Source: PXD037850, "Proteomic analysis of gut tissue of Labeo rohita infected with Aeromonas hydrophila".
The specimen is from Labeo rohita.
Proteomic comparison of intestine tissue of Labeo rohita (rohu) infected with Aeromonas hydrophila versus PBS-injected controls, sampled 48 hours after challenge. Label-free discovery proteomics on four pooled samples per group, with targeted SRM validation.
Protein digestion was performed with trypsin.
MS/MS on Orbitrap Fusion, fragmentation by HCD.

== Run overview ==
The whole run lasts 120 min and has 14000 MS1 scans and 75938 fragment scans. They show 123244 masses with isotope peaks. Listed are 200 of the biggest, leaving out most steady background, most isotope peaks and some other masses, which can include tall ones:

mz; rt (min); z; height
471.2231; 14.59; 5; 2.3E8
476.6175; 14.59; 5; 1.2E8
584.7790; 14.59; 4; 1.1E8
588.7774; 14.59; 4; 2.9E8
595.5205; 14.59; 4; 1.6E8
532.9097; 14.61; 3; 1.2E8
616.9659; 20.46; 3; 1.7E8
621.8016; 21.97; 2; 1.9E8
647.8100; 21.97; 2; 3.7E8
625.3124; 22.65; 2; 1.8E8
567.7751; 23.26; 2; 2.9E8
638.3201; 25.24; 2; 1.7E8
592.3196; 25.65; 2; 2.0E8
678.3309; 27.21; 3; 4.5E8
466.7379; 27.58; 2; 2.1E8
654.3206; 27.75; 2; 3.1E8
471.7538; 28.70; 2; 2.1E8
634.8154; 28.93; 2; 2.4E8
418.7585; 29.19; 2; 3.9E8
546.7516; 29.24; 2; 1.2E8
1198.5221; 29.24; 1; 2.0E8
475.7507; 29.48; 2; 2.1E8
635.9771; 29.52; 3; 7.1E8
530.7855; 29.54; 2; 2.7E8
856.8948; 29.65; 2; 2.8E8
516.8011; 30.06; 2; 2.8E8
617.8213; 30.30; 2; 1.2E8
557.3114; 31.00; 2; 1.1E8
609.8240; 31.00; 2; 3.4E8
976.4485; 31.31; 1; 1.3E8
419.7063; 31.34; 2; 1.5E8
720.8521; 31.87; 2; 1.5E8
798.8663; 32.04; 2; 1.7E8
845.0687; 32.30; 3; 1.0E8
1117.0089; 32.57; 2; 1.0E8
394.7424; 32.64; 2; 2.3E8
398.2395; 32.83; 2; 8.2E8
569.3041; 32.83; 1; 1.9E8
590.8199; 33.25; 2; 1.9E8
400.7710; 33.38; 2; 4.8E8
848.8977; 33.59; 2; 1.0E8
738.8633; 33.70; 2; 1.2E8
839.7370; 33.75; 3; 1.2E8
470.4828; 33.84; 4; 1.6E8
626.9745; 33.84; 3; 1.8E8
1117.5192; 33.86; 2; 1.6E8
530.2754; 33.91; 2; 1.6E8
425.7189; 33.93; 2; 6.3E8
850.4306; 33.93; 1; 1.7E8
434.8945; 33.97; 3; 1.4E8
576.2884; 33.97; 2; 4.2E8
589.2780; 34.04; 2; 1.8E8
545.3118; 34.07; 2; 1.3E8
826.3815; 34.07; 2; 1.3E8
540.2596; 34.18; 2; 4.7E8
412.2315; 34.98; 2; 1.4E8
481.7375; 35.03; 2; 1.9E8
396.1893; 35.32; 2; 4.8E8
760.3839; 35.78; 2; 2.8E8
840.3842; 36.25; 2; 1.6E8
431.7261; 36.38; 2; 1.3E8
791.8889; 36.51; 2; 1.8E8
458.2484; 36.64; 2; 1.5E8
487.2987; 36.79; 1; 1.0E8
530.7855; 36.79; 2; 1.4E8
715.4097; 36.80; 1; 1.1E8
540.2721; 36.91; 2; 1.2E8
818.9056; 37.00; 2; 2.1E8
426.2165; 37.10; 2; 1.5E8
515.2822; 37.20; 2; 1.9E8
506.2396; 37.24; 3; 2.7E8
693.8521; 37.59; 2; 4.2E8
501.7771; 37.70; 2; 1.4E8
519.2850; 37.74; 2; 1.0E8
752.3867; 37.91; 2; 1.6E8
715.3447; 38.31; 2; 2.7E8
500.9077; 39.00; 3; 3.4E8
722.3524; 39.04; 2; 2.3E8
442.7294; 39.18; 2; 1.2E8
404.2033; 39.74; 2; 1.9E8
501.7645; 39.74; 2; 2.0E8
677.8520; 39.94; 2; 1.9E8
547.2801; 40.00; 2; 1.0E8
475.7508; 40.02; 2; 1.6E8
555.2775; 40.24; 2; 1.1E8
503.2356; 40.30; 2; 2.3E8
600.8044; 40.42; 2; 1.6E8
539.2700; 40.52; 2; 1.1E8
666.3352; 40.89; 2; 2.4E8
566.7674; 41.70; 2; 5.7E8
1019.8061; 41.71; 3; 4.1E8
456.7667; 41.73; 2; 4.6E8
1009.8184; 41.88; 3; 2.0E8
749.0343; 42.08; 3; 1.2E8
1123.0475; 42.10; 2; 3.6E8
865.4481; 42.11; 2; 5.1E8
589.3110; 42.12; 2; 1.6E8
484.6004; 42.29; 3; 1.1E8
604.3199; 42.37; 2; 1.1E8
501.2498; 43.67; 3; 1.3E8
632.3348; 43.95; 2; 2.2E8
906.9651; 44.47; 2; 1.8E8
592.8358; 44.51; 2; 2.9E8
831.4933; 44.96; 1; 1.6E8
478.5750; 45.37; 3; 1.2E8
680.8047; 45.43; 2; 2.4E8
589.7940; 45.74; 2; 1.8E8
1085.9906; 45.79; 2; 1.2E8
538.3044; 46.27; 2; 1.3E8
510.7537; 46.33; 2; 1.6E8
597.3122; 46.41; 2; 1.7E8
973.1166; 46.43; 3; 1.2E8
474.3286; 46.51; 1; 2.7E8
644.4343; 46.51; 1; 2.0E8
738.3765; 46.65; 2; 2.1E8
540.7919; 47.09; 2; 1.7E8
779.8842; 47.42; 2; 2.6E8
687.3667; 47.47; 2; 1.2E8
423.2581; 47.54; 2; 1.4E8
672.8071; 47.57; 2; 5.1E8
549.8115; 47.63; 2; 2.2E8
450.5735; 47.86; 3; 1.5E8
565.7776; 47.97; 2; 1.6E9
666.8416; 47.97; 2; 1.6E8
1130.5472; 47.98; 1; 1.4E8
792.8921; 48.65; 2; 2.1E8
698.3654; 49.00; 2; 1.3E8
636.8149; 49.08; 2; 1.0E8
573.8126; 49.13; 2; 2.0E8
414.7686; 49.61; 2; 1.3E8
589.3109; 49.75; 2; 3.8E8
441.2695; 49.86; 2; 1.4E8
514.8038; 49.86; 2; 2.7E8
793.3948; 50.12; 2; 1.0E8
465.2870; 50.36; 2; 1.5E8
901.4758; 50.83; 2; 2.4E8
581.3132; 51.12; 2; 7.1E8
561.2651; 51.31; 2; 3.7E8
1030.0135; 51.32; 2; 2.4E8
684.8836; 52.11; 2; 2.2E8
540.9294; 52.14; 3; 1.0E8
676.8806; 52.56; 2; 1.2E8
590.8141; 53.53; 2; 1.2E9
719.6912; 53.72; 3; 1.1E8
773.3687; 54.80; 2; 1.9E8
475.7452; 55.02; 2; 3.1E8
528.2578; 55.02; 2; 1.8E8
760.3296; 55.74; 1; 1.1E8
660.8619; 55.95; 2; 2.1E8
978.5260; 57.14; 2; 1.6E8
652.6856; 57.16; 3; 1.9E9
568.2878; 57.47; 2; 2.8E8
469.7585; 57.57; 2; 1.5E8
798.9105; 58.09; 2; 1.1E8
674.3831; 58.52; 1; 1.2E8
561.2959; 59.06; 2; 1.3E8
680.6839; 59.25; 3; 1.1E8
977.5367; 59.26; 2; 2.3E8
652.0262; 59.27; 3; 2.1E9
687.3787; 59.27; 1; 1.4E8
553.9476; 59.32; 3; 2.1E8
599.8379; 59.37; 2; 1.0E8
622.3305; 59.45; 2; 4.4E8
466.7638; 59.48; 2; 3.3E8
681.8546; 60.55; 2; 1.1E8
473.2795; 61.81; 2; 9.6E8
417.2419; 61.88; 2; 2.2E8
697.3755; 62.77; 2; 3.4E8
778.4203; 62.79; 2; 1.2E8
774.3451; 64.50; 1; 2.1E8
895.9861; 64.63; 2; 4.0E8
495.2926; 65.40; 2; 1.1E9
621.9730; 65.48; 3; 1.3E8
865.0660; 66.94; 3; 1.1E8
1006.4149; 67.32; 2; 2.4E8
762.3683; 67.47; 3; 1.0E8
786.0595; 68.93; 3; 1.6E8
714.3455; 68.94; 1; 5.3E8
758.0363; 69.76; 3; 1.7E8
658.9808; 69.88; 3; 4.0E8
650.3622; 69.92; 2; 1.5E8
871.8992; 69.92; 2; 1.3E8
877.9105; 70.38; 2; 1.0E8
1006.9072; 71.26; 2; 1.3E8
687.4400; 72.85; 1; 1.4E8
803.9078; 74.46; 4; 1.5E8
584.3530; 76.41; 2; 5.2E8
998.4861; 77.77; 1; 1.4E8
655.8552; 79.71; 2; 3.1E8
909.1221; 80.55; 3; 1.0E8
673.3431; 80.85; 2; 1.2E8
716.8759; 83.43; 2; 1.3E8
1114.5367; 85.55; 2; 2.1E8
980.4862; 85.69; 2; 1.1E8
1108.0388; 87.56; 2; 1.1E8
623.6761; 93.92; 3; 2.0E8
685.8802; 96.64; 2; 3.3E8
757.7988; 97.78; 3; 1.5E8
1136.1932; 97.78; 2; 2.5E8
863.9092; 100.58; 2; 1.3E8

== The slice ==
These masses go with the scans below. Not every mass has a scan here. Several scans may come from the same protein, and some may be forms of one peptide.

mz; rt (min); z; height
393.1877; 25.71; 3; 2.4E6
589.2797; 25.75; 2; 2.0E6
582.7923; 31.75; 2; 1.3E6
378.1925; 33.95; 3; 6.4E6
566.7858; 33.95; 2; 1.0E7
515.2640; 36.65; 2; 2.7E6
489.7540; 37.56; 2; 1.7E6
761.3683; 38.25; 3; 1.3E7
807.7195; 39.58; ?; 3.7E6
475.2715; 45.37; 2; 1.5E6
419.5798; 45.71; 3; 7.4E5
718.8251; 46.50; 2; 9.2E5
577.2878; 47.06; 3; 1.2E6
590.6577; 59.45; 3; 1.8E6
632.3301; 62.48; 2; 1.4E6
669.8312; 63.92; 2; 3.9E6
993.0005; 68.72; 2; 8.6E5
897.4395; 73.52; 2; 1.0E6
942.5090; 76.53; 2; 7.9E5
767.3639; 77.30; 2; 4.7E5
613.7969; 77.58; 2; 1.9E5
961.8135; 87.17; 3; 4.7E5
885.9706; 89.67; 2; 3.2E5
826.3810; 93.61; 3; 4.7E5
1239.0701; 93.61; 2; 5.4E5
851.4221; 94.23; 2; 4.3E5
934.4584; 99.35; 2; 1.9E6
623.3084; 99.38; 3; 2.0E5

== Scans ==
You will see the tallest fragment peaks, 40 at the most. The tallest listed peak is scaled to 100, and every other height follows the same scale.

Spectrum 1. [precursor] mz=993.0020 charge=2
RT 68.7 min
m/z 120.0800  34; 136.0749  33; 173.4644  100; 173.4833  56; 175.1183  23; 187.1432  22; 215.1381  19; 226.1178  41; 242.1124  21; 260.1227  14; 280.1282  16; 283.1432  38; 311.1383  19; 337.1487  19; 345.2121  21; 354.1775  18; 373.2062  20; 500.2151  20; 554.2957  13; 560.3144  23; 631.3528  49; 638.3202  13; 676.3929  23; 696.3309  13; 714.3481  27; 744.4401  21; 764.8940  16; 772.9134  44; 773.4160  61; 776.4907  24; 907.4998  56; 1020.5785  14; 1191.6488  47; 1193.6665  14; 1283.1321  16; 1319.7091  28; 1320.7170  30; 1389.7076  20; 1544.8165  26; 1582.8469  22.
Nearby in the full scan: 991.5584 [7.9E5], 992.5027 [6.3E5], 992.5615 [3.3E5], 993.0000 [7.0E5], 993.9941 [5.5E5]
Fragment matches: {"120.0800": "F immonium", "136.0749": "Y immonium", "175.1183": "y1", "226.1178": "internal PQ", "283.1432": "a2", "311.1383": "b2", "354.1775": "internal PQQ", "560.3144": "y5", "631.3528": "y6", "744.4401": "y7", "772.9134": "y14^2", "773.4160": "y14^2 M+1", "907.4998": "y8", "1020.5785": "y9", "1191.6488": "y11", "1319.7091": "y12", "1320.7170": "y12 M+1", "1544.8165": "y14"}
Leading candidate: FYEPQQGNIYIAGQSIR as its M+1 isotope
Match probability: 0.99
Source protein: Iron-sulfur clusters transporter ABCB7, mitochondrial (ROHU_006030, A0A498MWZ3)

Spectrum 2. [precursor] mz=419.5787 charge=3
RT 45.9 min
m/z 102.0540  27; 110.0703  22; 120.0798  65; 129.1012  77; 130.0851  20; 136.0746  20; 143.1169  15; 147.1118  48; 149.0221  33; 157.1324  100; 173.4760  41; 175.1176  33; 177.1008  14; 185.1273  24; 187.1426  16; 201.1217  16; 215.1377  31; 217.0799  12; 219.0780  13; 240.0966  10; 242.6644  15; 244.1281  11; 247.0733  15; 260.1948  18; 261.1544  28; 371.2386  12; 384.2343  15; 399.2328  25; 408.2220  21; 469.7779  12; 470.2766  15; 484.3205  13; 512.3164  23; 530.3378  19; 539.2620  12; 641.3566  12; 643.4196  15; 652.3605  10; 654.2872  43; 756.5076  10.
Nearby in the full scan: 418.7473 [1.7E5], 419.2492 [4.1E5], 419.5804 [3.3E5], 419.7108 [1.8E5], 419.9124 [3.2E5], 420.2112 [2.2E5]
Fragment matches: {"102.0540": "E immonium", "129.1012": "y1-18", "130.0851": "y1-17", "147.1118": "y1", "187.1426": "y3^2", "260.1948": "y2", "371.2386": "a3", "399.2328": "b3", "484.3205": "a4", "512.3164": "b4", "641.3566": "b5"}
Leading candidate: IRELENELIK
Match probability: 0.99
Source protein: Ubiquitin-like modifier-activating enzyme 5 (H4Q32_020327, A0ABQ8LEH0)

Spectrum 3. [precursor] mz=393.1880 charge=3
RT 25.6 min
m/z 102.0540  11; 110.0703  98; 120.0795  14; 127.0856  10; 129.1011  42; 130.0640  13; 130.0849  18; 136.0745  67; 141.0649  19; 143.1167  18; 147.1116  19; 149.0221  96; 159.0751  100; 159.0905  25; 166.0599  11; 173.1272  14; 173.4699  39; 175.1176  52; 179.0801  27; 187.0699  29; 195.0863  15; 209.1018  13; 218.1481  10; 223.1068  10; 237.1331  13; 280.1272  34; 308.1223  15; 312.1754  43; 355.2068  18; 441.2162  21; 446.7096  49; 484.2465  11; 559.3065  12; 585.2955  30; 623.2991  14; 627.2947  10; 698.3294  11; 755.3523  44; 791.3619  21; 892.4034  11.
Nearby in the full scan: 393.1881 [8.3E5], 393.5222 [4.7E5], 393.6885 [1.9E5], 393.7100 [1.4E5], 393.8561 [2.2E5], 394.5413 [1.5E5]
Fragment matches: {"102.0540": "E immonium", "110.0703": "H immonium", "159.0751": "a2", "159.0905": "W immonium", "175.1176": "y1", "187.0699": "b2", "195.0863": "internal HG", "237.1331": "internal VH", "312.1754": "y2", "441.2162": "y3", "446.7096": "y7^2", "627.2947": "y4", "698.3294": "y5", "755.3523": "y6", "892.4034": "y7"}
Leading candidate: DAVHGAWEHR
Match probability: 0.99
Source protein: Neutral alpha-glucosidase AB (H4Q32_002189, A0ABQ8MMK3)

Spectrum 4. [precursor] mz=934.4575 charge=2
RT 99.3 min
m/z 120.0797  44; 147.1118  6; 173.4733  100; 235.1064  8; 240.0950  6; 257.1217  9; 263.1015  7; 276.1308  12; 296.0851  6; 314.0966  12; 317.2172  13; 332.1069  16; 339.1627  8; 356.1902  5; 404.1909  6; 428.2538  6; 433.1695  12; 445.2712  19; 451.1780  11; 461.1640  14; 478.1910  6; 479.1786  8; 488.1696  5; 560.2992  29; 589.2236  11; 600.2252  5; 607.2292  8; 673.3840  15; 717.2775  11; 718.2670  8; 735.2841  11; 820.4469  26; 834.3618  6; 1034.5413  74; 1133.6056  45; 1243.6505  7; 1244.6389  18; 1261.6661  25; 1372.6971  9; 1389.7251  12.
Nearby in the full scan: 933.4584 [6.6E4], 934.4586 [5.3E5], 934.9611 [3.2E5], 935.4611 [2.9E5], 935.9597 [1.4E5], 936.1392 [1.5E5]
Fragment matches: {"120.0797": "F immonium", "147.1118": "y1", "235.1064": "internal DF-28", "257.1217": "internal QQ", "263.1015": "internal DF", "276.1308": "internal FQ", "314.0966": "b3-18", "317.2172": "y3", "332.1069": "b3", "356.1902": "internal QQV", "404.1909": "internal FQQ", "428.2538": "y4-17", "445.2712": "y4", "451.1780": "a4", "461.1640": "b4-18", "478.1910": "internal SDFQ", "479.1786": "b4", "560.2992": "y5", "589.2236": "b5-18", "607.2292": "b5", "673.3840": "y6", "717.2775": "b6-18", "718.2670": "b6-17", "735.2841": "b6", "820.4469": "y7", "834.3618": "b7", "1034.5413": "y9", "1133.6056": "y10", "1243.6505": "y11-18", "1244.6389": "y11-17", "1261.6661": "y11", "1372.6971": "y12-17", "1389.7251": "y12"}
Leading candidate: ESDFQQVVDFIDQGIK
Match probability: 0.99
Source protein: glycine hydroxymethyltransferase (ROHU_036275, A0A498N951)

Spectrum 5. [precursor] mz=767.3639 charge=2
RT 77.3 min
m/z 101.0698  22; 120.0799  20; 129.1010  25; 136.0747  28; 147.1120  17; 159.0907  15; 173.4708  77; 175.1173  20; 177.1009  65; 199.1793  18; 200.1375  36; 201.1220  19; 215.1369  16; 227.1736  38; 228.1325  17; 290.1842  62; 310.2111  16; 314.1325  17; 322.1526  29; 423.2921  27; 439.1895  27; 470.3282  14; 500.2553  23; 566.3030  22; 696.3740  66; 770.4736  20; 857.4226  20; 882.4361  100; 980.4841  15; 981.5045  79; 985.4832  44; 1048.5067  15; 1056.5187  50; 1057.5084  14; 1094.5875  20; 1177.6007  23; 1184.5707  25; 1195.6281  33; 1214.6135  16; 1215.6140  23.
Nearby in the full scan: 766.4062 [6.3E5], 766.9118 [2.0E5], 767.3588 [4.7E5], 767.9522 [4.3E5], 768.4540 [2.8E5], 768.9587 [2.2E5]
Fragment matches: {"101.0698": "Q immonium", "120.0799": "F immonium", "136.0747": "Y immonium", "159.0907": "W immonium", "175.1173": "y1", "322.1526": "a2", "566.3030": "y4", "857.4226": "y6", "985.4832": "y8", "1056.5187": "y9", "1184.5707": "y10"}
Leading candidate: WYQAGAYQPFFR
Match probability: 0.90
Source protein: Neutral alpha-glucosidase AB (H4Q32_002189, A0ABQ8MMK3)
Probably mixed in: LLITIVGEPVPGGNR, 2+, precursor 767.95. Ions: b2 227.1736, y5 500.2553, y7 696.3740, y9 882.4361, y10 981.5045, y11 1094.5875, y12 1195.6281

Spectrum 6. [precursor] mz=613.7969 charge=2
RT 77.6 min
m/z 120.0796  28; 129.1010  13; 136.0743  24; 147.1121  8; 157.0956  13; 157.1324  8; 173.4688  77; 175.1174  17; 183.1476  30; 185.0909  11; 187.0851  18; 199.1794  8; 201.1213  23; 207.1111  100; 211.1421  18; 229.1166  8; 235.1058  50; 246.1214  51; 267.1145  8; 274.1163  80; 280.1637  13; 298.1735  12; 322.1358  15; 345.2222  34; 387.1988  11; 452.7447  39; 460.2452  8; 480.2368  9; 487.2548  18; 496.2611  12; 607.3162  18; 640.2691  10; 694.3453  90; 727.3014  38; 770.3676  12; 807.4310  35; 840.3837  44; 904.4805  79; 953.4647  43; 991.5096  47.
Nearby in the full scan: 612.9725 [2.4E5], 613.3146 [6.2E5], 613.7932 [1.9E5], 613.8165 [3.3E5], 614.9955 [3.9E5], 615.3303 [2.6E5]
Fragment matches: {"175.1174": "y1", "246.1214": "a2", "274.1163": "b2", "387.1988": "b3", "496.2611": "y4", "840.3837": "y7", "953.4647": "y8"}
Leading candidate: WSLQSEPHSR
Match probability: 0.40
Other candidates: something unlisted (0.60)
Source protein: a variant or close relative of Fascin (ROHU_013513, A0A498LAK0), if the peptide is right

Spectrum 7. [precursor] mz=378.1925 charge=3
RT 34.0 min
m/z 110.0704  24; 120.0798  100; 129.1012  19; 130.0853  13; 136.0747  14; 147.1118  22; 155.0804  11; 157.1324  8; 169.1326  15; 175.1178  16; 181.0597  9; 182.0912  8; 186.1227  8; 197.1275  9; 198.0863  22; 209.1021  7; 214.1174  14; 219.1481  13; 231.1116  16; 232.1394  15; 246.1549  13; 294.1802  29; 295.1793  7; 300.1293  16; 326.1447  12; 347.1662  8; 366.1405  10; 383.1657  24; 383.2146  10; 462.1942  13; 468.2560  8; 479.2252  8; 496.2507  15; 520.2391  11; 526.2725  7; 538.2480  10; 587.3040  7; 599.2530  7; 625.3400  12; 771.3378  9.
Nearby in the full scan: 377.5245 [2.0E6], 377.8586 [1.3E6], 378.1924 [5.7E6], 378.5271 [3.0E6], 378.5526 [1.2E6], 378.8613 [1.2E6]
Fragment matches: {"110.0704": "H immonium", "120.0798": "F immonium", "175.1178": "y1", "219.1481": "a2", "232.1394": "y2", "300.1293": "y5^2", "347.1662": "y3", "462.1942": "y4", "599.2530": "y5", "771.3378": "y7"}
Leading candidate: FVITAHDDGR as its M+2 isotope
Match probability: 0.99
Source protein: Fascin (ROHU_013513, A0A498LAK0)

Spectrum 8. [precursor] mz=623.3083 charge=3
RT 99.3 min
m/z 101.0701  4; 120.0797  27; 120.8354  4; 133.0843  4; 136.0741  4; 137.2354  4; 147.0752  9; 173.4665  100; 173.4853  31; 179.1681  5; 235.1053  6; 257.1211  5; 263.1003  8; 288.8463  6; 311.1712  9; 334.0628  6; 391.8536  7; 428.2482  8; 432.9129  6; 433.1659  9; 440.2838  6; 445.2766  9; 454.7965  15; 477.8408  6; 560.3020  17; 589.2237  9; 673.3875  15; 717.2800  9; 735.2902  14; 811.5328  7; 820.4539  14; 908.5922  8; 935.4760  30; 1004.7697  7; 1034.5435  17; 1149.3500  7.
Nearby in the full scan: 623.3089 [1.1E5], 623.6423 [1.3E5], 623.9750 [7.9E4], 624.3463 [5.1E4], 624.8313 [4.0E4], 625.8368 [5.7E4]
The same neutral mass as scan 4, in a different charge state and at about the same time. Shared peaks include that scan's b6, y4, y5, y6, y7 and y9.
Fragment matches: {"101.0701": "Q immonium", "120.0797": "F immonium", "428.2482": "y4-17", "445.2766": "y4", "560.3020": "y5", "589.2237": "b5-18", "673.3875": "y6", "717.2800": "b6-18", "735.2902": "b6", "820.4539": "y7", "935.4760": "y8", "1034.5435": "y9"}
Leading candidate: ESDFQQVVDFIDQGIK
Match probability: 0.90
Source protein: glycine hydroxymethyltransferase (ROHU_036275, A0A498N951)

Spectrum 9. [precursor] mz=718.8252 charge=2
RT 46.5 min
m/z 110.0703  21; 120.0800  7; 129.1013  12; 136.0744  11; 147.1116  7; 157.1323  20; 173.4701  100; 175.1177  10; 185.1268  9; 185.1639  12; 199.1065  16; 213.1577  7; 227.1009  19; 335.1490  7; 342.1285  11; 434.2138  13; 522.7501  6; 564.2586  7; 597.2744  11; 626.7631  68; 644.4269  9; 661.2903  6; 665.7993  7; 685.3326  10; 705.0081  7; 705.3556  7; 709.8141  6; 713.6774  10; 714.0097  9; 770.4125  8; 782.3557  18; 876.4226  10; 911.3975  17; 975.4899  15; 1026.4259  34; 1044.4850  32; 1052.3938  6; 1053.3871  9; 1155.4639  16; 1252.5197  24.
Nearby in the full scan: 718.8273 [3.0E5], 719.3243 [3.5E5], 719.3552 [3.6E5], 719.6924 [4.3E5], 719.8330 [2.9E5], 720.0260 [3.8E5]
Fragment matches: {"136.0744": "Y immonium", "157.1323": "a2", "175.1177": "y1", "185.1268": "b2", "199.1065": "internal PE-28", "227.1009": "internal PE", "335.1490": "y2", "342.1285": "internal PED", "434.2138": "y3", "597.2744": "y4", "626.7631": "y10^2", "709.8141": "precursor-18^2", "782.3557": "y6", "911.3975": "y7", "1026.4259": "y8", "1155.4639": "y9", "1252.5197": "y10"}
Leading candidate: ALPEDEGQYVC(+57.02)R
Match probability: 0.99
Source protein: Myosin light chain kinase, smooth muscle (H4Q32_007887, A0ABQ8MBT5)

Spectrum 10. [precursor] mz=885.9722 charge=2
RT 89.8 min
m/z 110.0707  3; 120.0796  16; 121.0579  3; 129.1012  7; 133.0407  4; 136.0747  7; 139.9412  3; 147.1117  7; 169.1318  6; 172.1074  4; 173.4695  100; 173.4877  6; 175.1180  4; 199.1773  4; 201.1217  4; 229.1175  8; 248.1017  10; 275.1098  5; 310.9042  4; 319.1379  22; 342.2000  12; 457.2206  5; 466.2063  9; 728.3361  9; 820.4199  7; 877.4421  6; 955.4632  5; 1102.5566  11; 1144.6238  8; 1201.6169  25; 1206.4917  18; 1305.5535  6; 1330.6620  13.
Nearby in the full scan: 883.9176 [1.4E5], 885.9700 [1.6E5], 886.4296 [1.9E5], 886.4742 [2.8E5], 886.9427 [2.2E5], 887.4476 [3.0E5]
Fragment matches: {"175.1180": "y1", "201.1217": "a2", "229.1175": "b2", "342.2000": "b3", "820.4199": "y7", "877.4421": "precursor-17^2", "1144.6238": "y10", "1201.6169": "y11", "1330.6620": "y12"}
Leading candidate: LDIVEGPQVLMSLNSR
Match probability: 0.90
Source protein: Neutral alpha-glucosidase AB (H4Q32_002189, A0ABQ8MMK3)

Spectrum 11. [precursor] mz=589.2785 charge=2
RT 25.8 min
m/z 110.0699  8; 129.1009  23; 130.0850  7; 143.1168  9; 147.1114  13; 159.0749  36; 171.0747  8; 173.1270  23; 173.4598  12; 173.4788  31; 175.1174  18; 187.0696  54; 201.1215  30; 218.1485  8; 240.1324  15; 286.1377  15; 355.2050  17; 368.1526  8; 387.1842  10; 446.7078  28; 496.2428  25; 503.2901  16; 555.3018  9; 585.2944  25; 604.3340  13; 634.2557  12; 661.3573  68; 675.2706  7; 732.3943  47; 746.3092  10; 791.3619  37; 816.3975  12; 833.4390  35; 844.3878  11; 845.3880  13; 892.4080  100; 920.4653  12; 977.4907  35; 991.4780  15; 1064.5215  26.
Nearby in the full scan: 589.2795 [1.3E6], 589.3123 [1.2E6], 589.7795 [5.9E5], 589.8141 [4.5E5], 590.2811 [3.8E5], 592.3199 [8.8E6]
Same neutral mass as scan 3, at another charge and at about the same time. The peaks in common include scan 3's b2, y1, y7 and y7^2.
Fragment matches: {"110.0699": "H immonium", "159.0749": "a2", "175.1174": "y1", "187.0696": "b2", "286.1377": "b3", "446.7078": "y7^2", "496.2428": "y8^2", "892.4080": "y7", "991.4780": "y8"}
Leading candidate: DAVHGAWEHR
Match probability: 0.85
Other candidates: something unlisted (0.15)
Source protein: Neutral alpha-glucosidase AB (H4Q32_002189, A0ABQ8MMK3)
Probably mixed in: LSGSTAGTGATVR, 2+, precursor 589.31. Ions: b2 201.1215, y5 503.2901, y6 604.3340, y7 661.3573, y8 732.3943, y9 833.4390, y10 920.4653, y11 977.4907, y12 1064.5215

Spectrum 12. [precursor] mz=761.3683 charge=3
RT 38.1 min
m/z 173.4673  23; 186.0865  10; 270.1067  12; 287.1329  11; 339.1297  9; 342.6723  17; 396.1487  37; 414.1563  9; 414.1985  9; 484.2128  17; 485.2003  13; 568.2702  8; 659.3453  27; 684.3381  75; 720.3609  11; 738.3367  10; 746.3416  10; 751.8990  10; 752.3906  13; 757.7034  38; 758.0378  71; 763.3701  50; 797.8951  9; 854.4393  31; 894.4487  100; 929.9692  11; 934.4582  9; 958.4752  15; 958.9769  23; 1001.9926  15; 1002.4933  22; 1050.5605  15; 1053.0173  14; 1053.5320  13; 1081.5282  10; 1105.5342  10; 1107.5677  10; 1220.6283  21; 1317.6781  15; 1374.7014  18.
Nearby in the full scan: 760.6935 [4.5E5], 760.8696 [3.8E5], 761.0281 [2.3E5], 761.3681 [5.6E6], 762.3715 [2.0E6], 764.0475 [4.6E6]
Fragment matches: no ion series assigned
Leading candidate: not identified

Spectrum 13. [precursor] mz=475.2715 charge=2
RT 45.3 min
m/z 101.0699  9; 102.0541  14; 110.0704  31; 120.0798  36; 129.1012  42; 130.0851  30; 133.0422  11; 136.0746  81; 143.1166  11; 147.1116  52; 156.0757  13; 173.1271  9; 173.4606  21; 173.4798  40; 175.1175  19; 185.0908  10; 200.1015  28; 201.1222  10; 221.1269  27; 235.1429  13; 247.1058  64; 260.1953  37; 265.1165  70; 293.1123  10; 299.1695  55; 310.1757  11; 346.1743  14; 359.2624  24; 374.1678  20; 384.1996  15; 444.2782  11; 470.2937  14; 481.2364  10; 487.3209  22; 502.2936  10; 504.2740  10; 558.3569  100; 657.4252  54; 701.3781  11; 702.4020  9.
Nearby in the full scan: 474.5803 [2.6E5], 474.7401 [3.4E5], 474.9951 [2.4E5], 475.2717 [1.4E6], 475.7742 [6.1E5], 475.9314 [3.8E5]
Fragment matches: {"101.0699": "Q immonium", "102.0541": "a1", "129.1012": "y1-18", "130.0851": "y1-17", "136.0746": "Y immonium", "147.1116": "y1", "200.1015": "internal AQ", "260.1953": "y2", "265.1165": "a2", "293.1123": "b2", "299.1695": "internal VAQ", "359.2624": "y3", "374.1678": "b3-18", "470.2937": "y4-17", "487.3209": "y4", "558.3569": "y5", "657.4252": "y6"}
Leading candidate: EYVAQVLK
Match probability: 0.99
Source protein: glycine hydroxymethyltransferase (ROHU_036275, A0A498N951)

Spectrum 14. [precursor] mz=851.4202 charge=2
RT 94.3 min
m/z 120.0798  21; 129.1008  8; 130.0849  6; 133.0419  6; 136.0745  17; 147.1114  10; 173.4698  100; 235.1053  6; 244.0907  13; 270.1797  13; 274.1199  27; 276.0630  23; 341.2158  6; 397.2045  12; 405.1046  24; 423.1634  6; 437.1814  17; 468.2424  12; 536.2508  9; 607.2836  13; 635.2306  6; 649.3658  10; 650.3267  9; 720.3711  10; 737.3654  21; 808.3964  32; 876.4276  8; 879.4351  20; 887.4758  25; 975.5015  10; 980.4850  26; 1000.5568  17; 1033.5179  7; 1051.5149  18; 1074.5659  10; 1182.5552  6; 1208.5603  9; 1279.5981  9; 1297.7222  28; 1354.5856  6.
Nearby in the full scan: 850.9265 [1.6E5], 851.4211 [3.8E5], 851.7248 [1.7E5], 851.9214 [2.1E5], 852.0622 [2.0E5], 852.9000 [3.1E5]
Fragment matches: {"129.1008": "y1-18", "130.0849": "y1-17", "133.0419": "a1", "147.1114": "y1", "276.0630": "b2", "405.1046": "b3", "649.3658": "y12^2", "887.4758": "y8", "1000.5568": "y9", "1297.7222": "y12"}
Leading candidate: C(+57.02)DEPSLLGNVLDEIK
Match probability: 0.90
Source protein: AP-3 complex subunit delta-1-like isoform X1 (ROHU_024903, A0A498MH29)

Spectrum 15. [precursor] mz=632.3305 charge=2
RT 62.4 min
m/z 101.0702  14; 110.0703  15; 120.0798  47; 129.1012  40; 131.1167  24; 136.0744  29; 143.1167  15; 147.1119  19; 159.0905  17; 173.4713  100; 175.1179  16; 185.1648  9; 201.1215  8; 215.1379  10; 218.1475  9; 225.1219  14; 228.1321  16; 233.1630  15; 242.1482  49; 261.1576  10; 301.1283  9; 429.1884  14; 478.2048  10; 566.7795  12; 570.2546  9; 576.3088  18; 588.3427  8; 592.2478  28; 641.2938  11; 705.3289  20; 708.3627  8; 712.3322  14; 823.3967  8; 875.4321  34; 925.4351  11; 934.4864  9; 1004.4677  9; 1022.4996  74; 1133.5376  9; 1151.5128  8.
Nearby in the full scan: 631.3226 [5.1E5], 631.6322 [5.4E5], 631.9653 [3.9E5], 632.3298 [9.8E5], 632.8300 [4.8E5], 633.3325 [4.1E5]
Fragment matches: {"101.0702": "Q immonium", "120.0798": "F immonium", "129.1012": "y1-18", "147.1119": "y1", "225.1219": "b2-17", "242.1482": "b2", "261.1576": "y2", "478.2048": "y4", "592.2478": "y5", "705.3289": "y6", "875.4321": "y8", "1022.4996": "y9", "1133.5376": "y10-17"}
Leading candidate: IQFGLINC(+57.02)GNK
Match probability: 0.99
Source protein: Fascin (ROHU_013513, A0A498LAK0)

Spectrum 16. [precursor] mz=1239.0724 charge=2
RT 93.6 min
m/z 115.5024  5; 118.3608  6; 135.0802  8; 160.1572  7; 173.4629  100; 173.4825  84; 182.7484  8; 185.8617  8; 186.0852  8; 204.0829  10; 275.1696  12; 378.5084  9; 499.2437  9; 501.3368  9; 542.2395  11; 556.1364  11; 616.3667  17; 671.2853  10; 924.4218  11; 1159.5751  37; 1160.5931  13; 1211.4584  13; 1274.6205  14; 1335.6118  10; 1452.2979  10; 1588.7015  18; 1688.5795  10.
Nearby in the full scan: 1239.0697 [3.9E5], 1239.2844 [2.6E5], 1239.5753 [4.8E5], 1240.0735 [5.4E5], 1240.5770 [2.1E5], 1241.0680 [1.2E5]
Fragment matches: {"275.1696": "y2", "501.3368": "y4", "542.2395": "b5-18", "616.3667": "y5", "671.2853": "b6-18", "1159.5751": "y9", "1274.6205": "y10", "1588.7015": "y13"}
Leading candidate: SWTGQESLAQDDPEMWDLLQK
Match probability: 0.90
Source protein: glycine hydroxymethyltransferase (ROHU_036275, A0A498N951)

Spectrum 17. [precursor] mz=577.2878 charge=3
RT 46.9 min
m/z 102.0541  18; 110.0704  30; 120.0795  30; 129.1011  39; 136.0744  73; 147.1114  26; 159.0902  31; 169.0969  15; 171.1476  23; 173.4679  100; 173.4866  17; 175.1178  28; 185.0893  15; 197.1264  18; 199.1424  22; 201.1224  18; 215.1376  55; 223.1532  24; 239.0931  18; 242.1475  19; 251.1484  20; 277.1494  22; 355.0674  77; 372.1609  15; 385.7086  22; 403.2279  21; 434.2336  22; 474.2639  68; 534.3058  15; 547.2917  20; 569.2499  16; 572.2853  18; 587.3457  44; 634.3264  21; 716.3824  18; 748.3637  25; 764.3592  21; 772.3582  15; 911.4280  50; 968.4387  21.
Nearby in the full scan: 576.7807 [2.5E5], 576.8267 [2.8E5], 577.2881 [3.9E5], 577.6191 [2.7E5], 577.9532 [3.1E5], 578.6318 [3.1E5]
Fragment matches: {"102.0541": "E immonium", "110.0704": "H immonium", "136.0744": "Y immonium", "175.1178": "y1", "372.1609": "b3", "403.2279": "y3", "474.2639": "y4", "572.2853": "b5", "587.3457": "y5", "716.3824": "y6", "748.3637": "y13^2", "772.3582": "b7"}
Leading candidate: YAHLSAEQNEIAIDR
Match probability: 0.99
Source protein: Fascin (ROHU_013513, A0A498LAK0)

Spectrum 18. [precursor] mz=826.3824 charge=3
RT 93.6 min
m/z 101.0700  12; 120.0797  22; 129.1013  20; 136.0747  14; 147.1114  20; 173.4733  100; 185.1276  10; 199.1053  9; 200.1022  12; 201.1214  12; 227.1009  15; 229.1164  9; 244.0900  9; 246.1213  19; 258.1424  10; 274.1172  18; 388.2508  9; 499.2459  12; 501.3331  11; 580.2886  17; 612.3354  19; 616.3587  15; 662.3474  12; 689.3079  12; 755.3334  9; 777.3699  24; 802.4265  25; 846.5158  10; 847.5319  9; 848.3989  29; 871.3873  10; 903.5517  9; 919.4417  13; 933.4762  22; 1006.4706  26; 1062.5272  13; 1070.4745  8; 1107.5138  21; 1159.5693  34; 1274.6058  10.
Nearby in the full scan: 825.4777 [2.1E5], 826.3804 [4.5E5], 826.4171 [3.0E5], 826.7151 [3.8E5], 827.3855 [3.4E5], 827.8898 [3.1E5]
Same neutral mass as scan 16, in a different charge state and at about the same time. Shared peaks include scan 16's y4, y5, y9 and y10.
Fragment matches: {"101.0700": "Q immonium", "129.1013": "y1-18", "147.1114": "y1", "246.1213": "a2", "258.1424": "y2-17", "274.1172": "b2", "388.2508": "y3", "501.3331": "y4", "580.2886": "y9^2", "616.3587": "y5", "871.3873": "b8-18", "933.4762": "y7", "1062.5272": "y8", "1070.4745": "b10-18", "1159.5693": "y9", "1274.6058": "y10"}
Leading candidate: SWTGQESLAQDDPEMWDLLQK
Match probability: 0.90
Source protein: glycine hydroxymethyltransferase (ROHU_036275, A0A498N951)
Probably mixed in: ALDAGALLGC(+57.02)SIDITSAADSEAVTR, 3+, precursor 826.42. Ions: b2 185.1276, b6 499.2459, y7 777.3699, y8 848.3989, y9 919.4417, y10 1006.4706, y11 1107.5138

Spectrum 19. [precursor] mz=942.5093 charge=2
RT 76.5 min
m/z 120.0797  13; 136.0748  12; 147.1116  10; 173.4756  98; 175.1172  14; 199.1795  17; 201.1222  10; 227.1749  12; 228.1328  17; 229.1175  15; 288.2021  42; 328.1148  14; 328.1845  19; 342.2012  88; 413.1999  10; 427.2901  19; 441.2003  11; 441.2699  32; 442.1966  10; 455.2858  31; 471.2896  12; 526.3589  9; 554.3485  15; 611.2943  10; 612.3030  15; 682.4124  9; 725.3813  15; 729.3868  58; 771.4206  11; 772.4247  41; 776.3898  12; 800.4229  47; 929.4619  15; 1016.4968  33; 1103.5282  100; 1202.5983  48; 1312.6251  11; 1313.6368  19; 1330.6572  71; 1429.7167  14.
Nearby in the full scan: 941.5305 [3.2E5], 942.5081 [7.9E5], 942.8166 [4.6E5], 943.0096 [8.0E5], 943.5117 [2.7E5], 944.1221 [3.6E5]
Fragment matches: {"175.1172": "y1", "199.1795": "a2", "201.1222": "internal LD-28", "227.1749": "b2", "228.1328": "internal VQ", "229.1175": "internal LD", "288.2021": "y2", "328.1845": "internal DLV", "342.2012": "b3", "427.2901": "a4", "441.2699": "internal LDLV", "455.2858": "b4", "526.3589": "a5", "554.3485": "b5", "682.4124": "b6", "729.3868": "y6", "800.4229": "y7", "929.4619": "y8", "1016.4968": "y9", "1103.5282": "y10", "1202.5983": "y11", "1313.6368": "y12-17", "1330.6572": "y12", "1429.7167": "y13"}
Leading candidate: ILDLVQVSSEAPQTDIR
Match probability: 0.99
Source protein: Neutral alpha-glucosidase AB (H4Q32_002189, A0ABQ8MMK3)

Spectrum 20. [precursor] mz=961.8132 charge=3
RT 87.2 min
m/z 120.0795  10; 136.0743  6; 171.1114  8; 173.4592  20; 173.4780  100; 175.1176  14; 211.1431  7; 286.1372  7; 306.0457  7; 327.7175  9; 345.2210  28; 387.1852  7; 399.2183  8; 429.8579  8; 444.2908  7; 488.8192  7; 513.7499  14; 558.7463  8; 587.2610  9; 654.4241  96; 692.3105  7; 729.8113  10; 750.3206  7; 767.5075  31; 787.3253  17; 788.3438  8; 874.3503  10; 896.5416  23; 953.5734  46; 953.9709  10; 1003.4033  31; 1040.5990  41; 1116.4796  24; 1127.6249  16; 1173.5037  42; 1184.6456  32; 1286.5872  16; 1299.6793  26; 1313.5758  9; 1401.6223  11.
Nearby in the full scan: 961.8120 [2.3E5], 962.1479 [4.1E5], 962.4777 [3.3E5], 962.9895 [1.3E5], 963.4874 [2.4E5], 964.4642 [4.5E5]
Fragment matches: no ion series assigned
Leading candidate: no peptide assigned

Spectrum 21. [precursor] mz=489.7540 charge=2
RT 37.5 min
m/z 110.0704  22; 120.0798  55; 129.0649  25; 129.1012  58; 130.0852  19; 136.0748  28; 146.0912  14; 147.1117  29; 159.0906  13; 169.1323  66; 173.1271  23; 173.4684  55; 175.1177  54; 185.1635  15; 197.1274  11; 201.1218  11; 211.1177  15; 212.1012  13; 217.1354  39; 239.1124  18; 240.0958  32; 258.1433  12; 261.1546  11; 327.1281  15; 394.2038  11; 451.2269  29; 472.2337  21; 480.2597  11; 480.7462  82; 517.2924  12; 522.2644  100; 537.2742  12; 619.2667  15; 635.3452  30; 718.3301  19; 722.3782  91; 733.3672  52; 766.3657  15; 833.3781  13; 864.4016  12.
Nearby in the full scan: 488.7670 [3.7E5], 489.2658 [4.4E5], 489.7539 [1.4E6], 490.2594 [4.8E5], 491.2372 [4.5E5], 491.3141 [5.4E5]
Fragment matches: {"120.0798": "F immonium", "173.1271": "internal SI-28", "175.1177": "y1", "201.1218": "internal SI", "239.1124": "b2-18", "240.0958": "b2-17", "327.1281": "b3-17", "451.2269": "y3", "480.7462": "precursor-18^2", "522.2644": "y4", "635.3452": "y5", "722.3782": "y6"}
Leading candidate: QQSIAFER
Match probability: 0.99
Source protein: Arachidonate 5-lipoxygenase-activating protein (H4Q32_022110, A0ABQ8MCL3)

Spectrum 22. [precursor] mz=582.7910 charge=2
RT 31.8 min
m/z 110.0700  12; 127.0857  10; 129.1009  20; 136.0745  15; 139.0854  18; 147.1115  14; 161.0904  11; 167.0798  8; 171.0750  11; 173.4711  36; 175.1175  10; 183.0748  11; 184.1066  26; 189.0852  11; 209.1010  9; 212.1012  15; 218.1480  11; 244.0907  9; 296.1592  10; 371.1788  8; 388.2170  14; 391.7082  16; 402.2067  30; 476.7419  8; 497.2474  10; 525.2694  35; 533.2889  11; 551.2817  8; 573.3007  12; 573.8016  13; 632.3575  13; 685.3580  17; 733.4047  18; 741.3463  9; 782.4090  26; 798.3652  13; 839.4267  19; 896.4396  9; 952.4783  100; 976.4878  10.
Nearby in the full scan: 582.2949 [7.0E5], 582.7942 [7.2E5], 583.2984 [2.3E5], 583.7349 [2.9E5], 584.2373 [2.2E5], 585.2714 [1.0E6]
Fragment matches: {"129.1009": "y1-18", "147.1115": "y1", "161.0904": "a2", "171.0750": "b2-18", "189.0852": "b2", "218.1480": "y2", "533.2889": "y5", "632.3575": "y6", "733.4047": "y7", "976.4878": "y9"}
Leading candidate: TSDQTVSIDAK
Match probability: 0.99
Source protein: AP-3 complex subunit delta-1-like isoform X1 (ROHU_024903, A0A498MH29)

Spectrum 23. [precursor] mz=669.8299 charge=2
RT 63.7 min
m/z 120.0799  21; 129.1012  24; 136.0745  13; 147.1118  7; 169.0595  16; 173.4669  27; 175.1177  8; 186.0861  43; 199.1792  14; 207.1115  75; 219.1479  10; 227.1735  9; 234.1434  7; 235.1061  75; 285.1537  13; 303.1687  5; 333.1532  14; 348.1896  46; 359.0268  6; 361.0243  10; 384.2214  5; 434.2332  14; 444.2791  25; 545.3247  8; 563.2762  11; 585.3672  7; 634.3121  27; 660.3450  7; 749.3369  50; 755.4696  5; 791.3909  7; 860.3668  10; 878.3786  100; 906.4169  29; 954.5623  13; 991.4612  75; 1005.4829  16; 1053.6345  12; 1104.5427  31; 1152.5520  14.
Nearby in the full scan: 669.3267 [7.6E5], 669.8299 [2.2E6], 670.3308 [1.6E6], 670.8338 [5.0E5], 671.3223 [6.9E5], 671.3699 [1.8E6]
Fragment matches: {"120.0799": "F immonium", "175.1177": "y1", "199.1792": "internal LL-28", "207.1115": "a2", "227.1735": "internal LL", "235.1061": "b2", "348.1896": "b3", "434.2332": "y4", "563.2762": "y5", "634.3121": "y6", "749.3369": "y7", "860.3668": "y8-18", "878.3786": "y8", "991.4612": "y9", "1104.5427": "y10"}
Leading candidate: SFLLEDAETASR
Match probability: 0.99
Source protein: glycine hydroxymethyltransferase (ROHU_036275, A0A498N951)
Probably mixed in: GQFVDMDTPLSK, 2+, precursor 669.32. Ions: y1 147.1118, b2 186.0861, y2 234.1434, b3 333.1532, y4 444.2791, y5 545.3247, y7 791.3909, y8 906.4169, y9 1005.4829, y10 1152.5520

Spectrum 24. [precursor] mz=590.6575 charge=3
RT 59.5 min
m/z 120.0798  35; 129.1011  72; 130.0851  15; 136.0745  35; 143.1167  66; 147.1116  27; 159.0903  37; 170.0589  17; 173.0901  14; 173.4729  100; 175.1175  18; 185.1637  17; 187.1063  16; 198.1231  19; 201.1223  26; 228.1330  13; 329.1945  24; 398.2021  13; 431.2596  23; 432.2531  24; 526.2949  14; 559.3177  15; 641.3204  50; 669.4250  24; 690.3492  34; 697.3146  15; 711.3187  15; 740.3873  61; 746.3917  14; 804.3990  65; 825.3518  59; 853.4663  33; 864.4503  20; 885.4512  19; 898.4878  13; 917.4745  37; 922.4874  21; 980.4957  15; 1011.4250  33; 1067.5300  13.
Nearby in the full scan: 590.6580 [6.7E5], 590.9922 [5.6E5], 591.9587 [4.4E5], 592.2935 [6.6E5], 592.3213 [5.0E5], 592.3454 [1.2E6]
Fragment matches: {"129.1011": "y1-18", "130.0851": "y1-17", "147.1116": "y1", "187.1063": "a2", "398.2021": "internal PSNV", "431.2596": "y4", "559.3177": "y5", "641.3204": "b6", "690.3492": "y6", "740.3873": "b7", "804.3990": "y7", "853.4663": "b8", "917.4745": "y8"}
Leading candidate: DVKPSNVLINMQGQVK
Match probability: 0.99
Source protein: mitogen-activated protein kinase kinase (H4Q32_016345, A0ABQ8M6W3)

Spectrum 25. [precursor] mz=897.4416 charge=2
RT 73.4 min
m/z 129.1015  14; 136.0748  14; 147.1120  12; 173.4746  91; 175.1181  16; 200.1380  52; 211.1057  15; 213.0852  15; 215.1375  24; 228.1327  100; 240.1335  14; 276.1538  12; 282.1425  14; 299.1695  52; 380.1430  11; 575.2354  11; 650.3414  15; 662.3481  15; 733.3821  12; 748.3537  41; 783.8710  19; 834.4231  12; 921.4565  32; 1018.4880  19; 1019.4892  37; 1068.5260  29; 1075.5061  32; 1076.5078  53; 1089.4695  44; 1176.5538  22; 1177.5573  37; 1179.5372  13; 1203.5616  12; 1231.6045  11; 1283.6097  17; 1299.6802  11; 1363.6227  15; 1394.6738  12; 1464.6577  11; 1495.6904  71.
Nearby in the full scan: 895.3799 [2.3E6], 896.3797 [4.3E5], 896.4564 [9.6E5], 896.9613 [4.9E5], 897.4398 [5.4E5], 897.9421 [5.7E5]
Fragment matches: {"129.1015": "y1-18", "147.1120": "y1", "200.1380": "a2", "211.1057": "b2-17", "213.0852": "internal PD", "228.1327": "b2", "276.1538": "y2", "282.1425": "b3-17", "299.1695": "b3", "662.3481": "y5", "733.3821": "y6", "748.3537": "y13^2", "783.8710": "y14^2", "834.4231": "y7", "921.4565": "y8", "1068.5260": "y9", "1283.6097": "y11", "1495.6904": "y13"}
Leading candidate: NLAPDSQFSTASWIEK
Match probability: 0.99
Source protein: Neutral alpha-glucosidase AB (H4Q32_002189, A0ABQ8MMK3)

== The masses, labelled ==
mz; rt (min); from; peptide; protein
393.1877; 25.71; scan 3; DAVHGAWEHR; Neutral alpha-glucosidase AB (A0ABQ8MMK3)
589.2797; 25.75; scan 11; DAVHGAWEHR; Neutral alpha-glucosidase AB (A0ABQ8MMK3)
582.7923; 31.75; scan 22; TSDQTVSIDAK; AP-3 complex subunit delta-1-like isoform X1 (A0A498MH29)
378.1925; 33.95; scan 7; FVITAHDDGR as its M+2 isotope; Fascin (A0A498LAK0)
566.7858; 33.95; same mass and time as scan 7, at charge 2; FVITAHDDGR as its M+2 isotope; Fascin (A0A498LAK0)
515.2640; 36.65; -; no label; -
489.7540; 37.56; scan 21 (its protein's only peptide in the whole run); QQSIAFER; Arachidonate 5-lipoxygenase-activating protein (A0ABQ8MCL3) (rests on one peptide)
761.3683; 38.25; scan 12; no label; -
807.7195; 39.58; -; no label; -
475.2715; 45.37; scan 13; EYVAQVLK; glycine hydroxymethyltransferase (A0A498N951)
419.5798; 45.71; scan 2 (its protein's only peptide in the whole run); IRELENELIK; Ubiquitin-like modifier-activating enzyme 5 (A0ABQ8LEH0) (rests on one peptide)
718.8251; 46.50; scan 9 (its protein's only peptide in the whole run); ALPEDEGQYVC(+57.02)R; Myosin light chain kinase, smooth muscle (A0ABQ8MBT5) (rests on one peptide)
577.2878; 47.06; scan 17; YAHLSAEQNEIAIDR; Fascin (A0A498LAK0)
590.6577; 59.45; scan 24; DVKPSNVLINMQGQVK; mitogen-activated protein kinase kinase (A0ABQ8M6W3)
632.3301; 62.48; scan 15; IQFGLINC(+57.02)GNK; Fascin (A0A498LAK0)
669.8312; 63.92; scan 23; SFLLEDAETASR; glycine hydroxymethyltransferase (A0A498N951)
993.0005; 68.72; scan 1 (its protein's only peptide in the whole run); FYEPQQGNIYIAGQSIR as its M+1 isotope; Iron-sulfur clusters transporter ABCB7, mitochondrial (A0A498MWZ3) (rests on one peptide)
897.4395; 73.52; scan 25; NLAPDSQFSTASWIEK; Neutral alpha-glucosidase AB (A0ABQ8MMK3)
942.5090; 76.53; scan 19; ILDLVQVSSEAPQTDIR; Neutral alpha-glucosidase AB (A0ABQ8MMK3)
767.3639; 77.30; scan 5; WYQAGAYQPFFR; Neutral alpha-glucosidase AB (A0ABQ8MMK3)
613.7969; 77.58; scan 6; WSLQSEPHSR (only a guess); a variant or close relative of Fascin (A0A498LAK0), if the peptide is right
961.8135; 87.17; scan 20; no label; -
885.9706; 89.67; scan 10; LDIVEGPQVLMSLNSR; Neutral alpha-glucosidase AB (A0ABQ8MMK3)
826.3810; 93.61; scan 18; SWTGQESLAQDDPEMWDLLQK; glycine hydroxymethyltransferase (A0A498N951)
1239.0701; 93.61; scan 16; SWTGQESLAQDDPEMWDLLQK; glycine hydroxymethyltransferase (A0A498N951)
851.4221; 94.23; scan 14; C(+57.02)DEPSLLGNVLDEIK; AP-3 complex subunit delta-1-like isoform X1 (A0A498MH29)
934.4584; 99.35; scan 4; ESDFQQVVDFIDQGIK; glycine hydroxymethyltransferase (A0A498N951)
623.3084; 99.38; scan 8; ESDFQQVVDFIDQGIK; glycine hydroxymethyltransferase (A0A498N951)

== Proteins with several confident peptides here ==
- Scans 3, 5, 10, 11, 19 and 25: 5 peptides of Neutral alpha-glucosidase AB (H4Q32_002189, A0ABQ8MMK3). These scans cover residues 147-162, 344-360, 565-574, 668-679 and 881-896 of its 949 residues.
- Scans 4, 8, 13, 16, 18 and 23: 4 peptides of glycine hydroxymethyltransferase (ROHU_036275, A0A498N951). These scans cover residues 363-383, 669-676, 706-721 and 738-749 of its 772 residues.
- Scans 7, 15 and 17: 3 peptides of Fascin (ROHU_013513, A0A498LAK0). These scans cover residues 12-22, 89-98 and 150-164 of its 491 residues. Scan 6 may belong here too.
- Scans 14 and 22: 2 peptides of AP-3 complex subunit delta-1-like isoform X1 (ROHU_024903, A0A498MH29). These scans cover residues 211-236 of its 242 residues.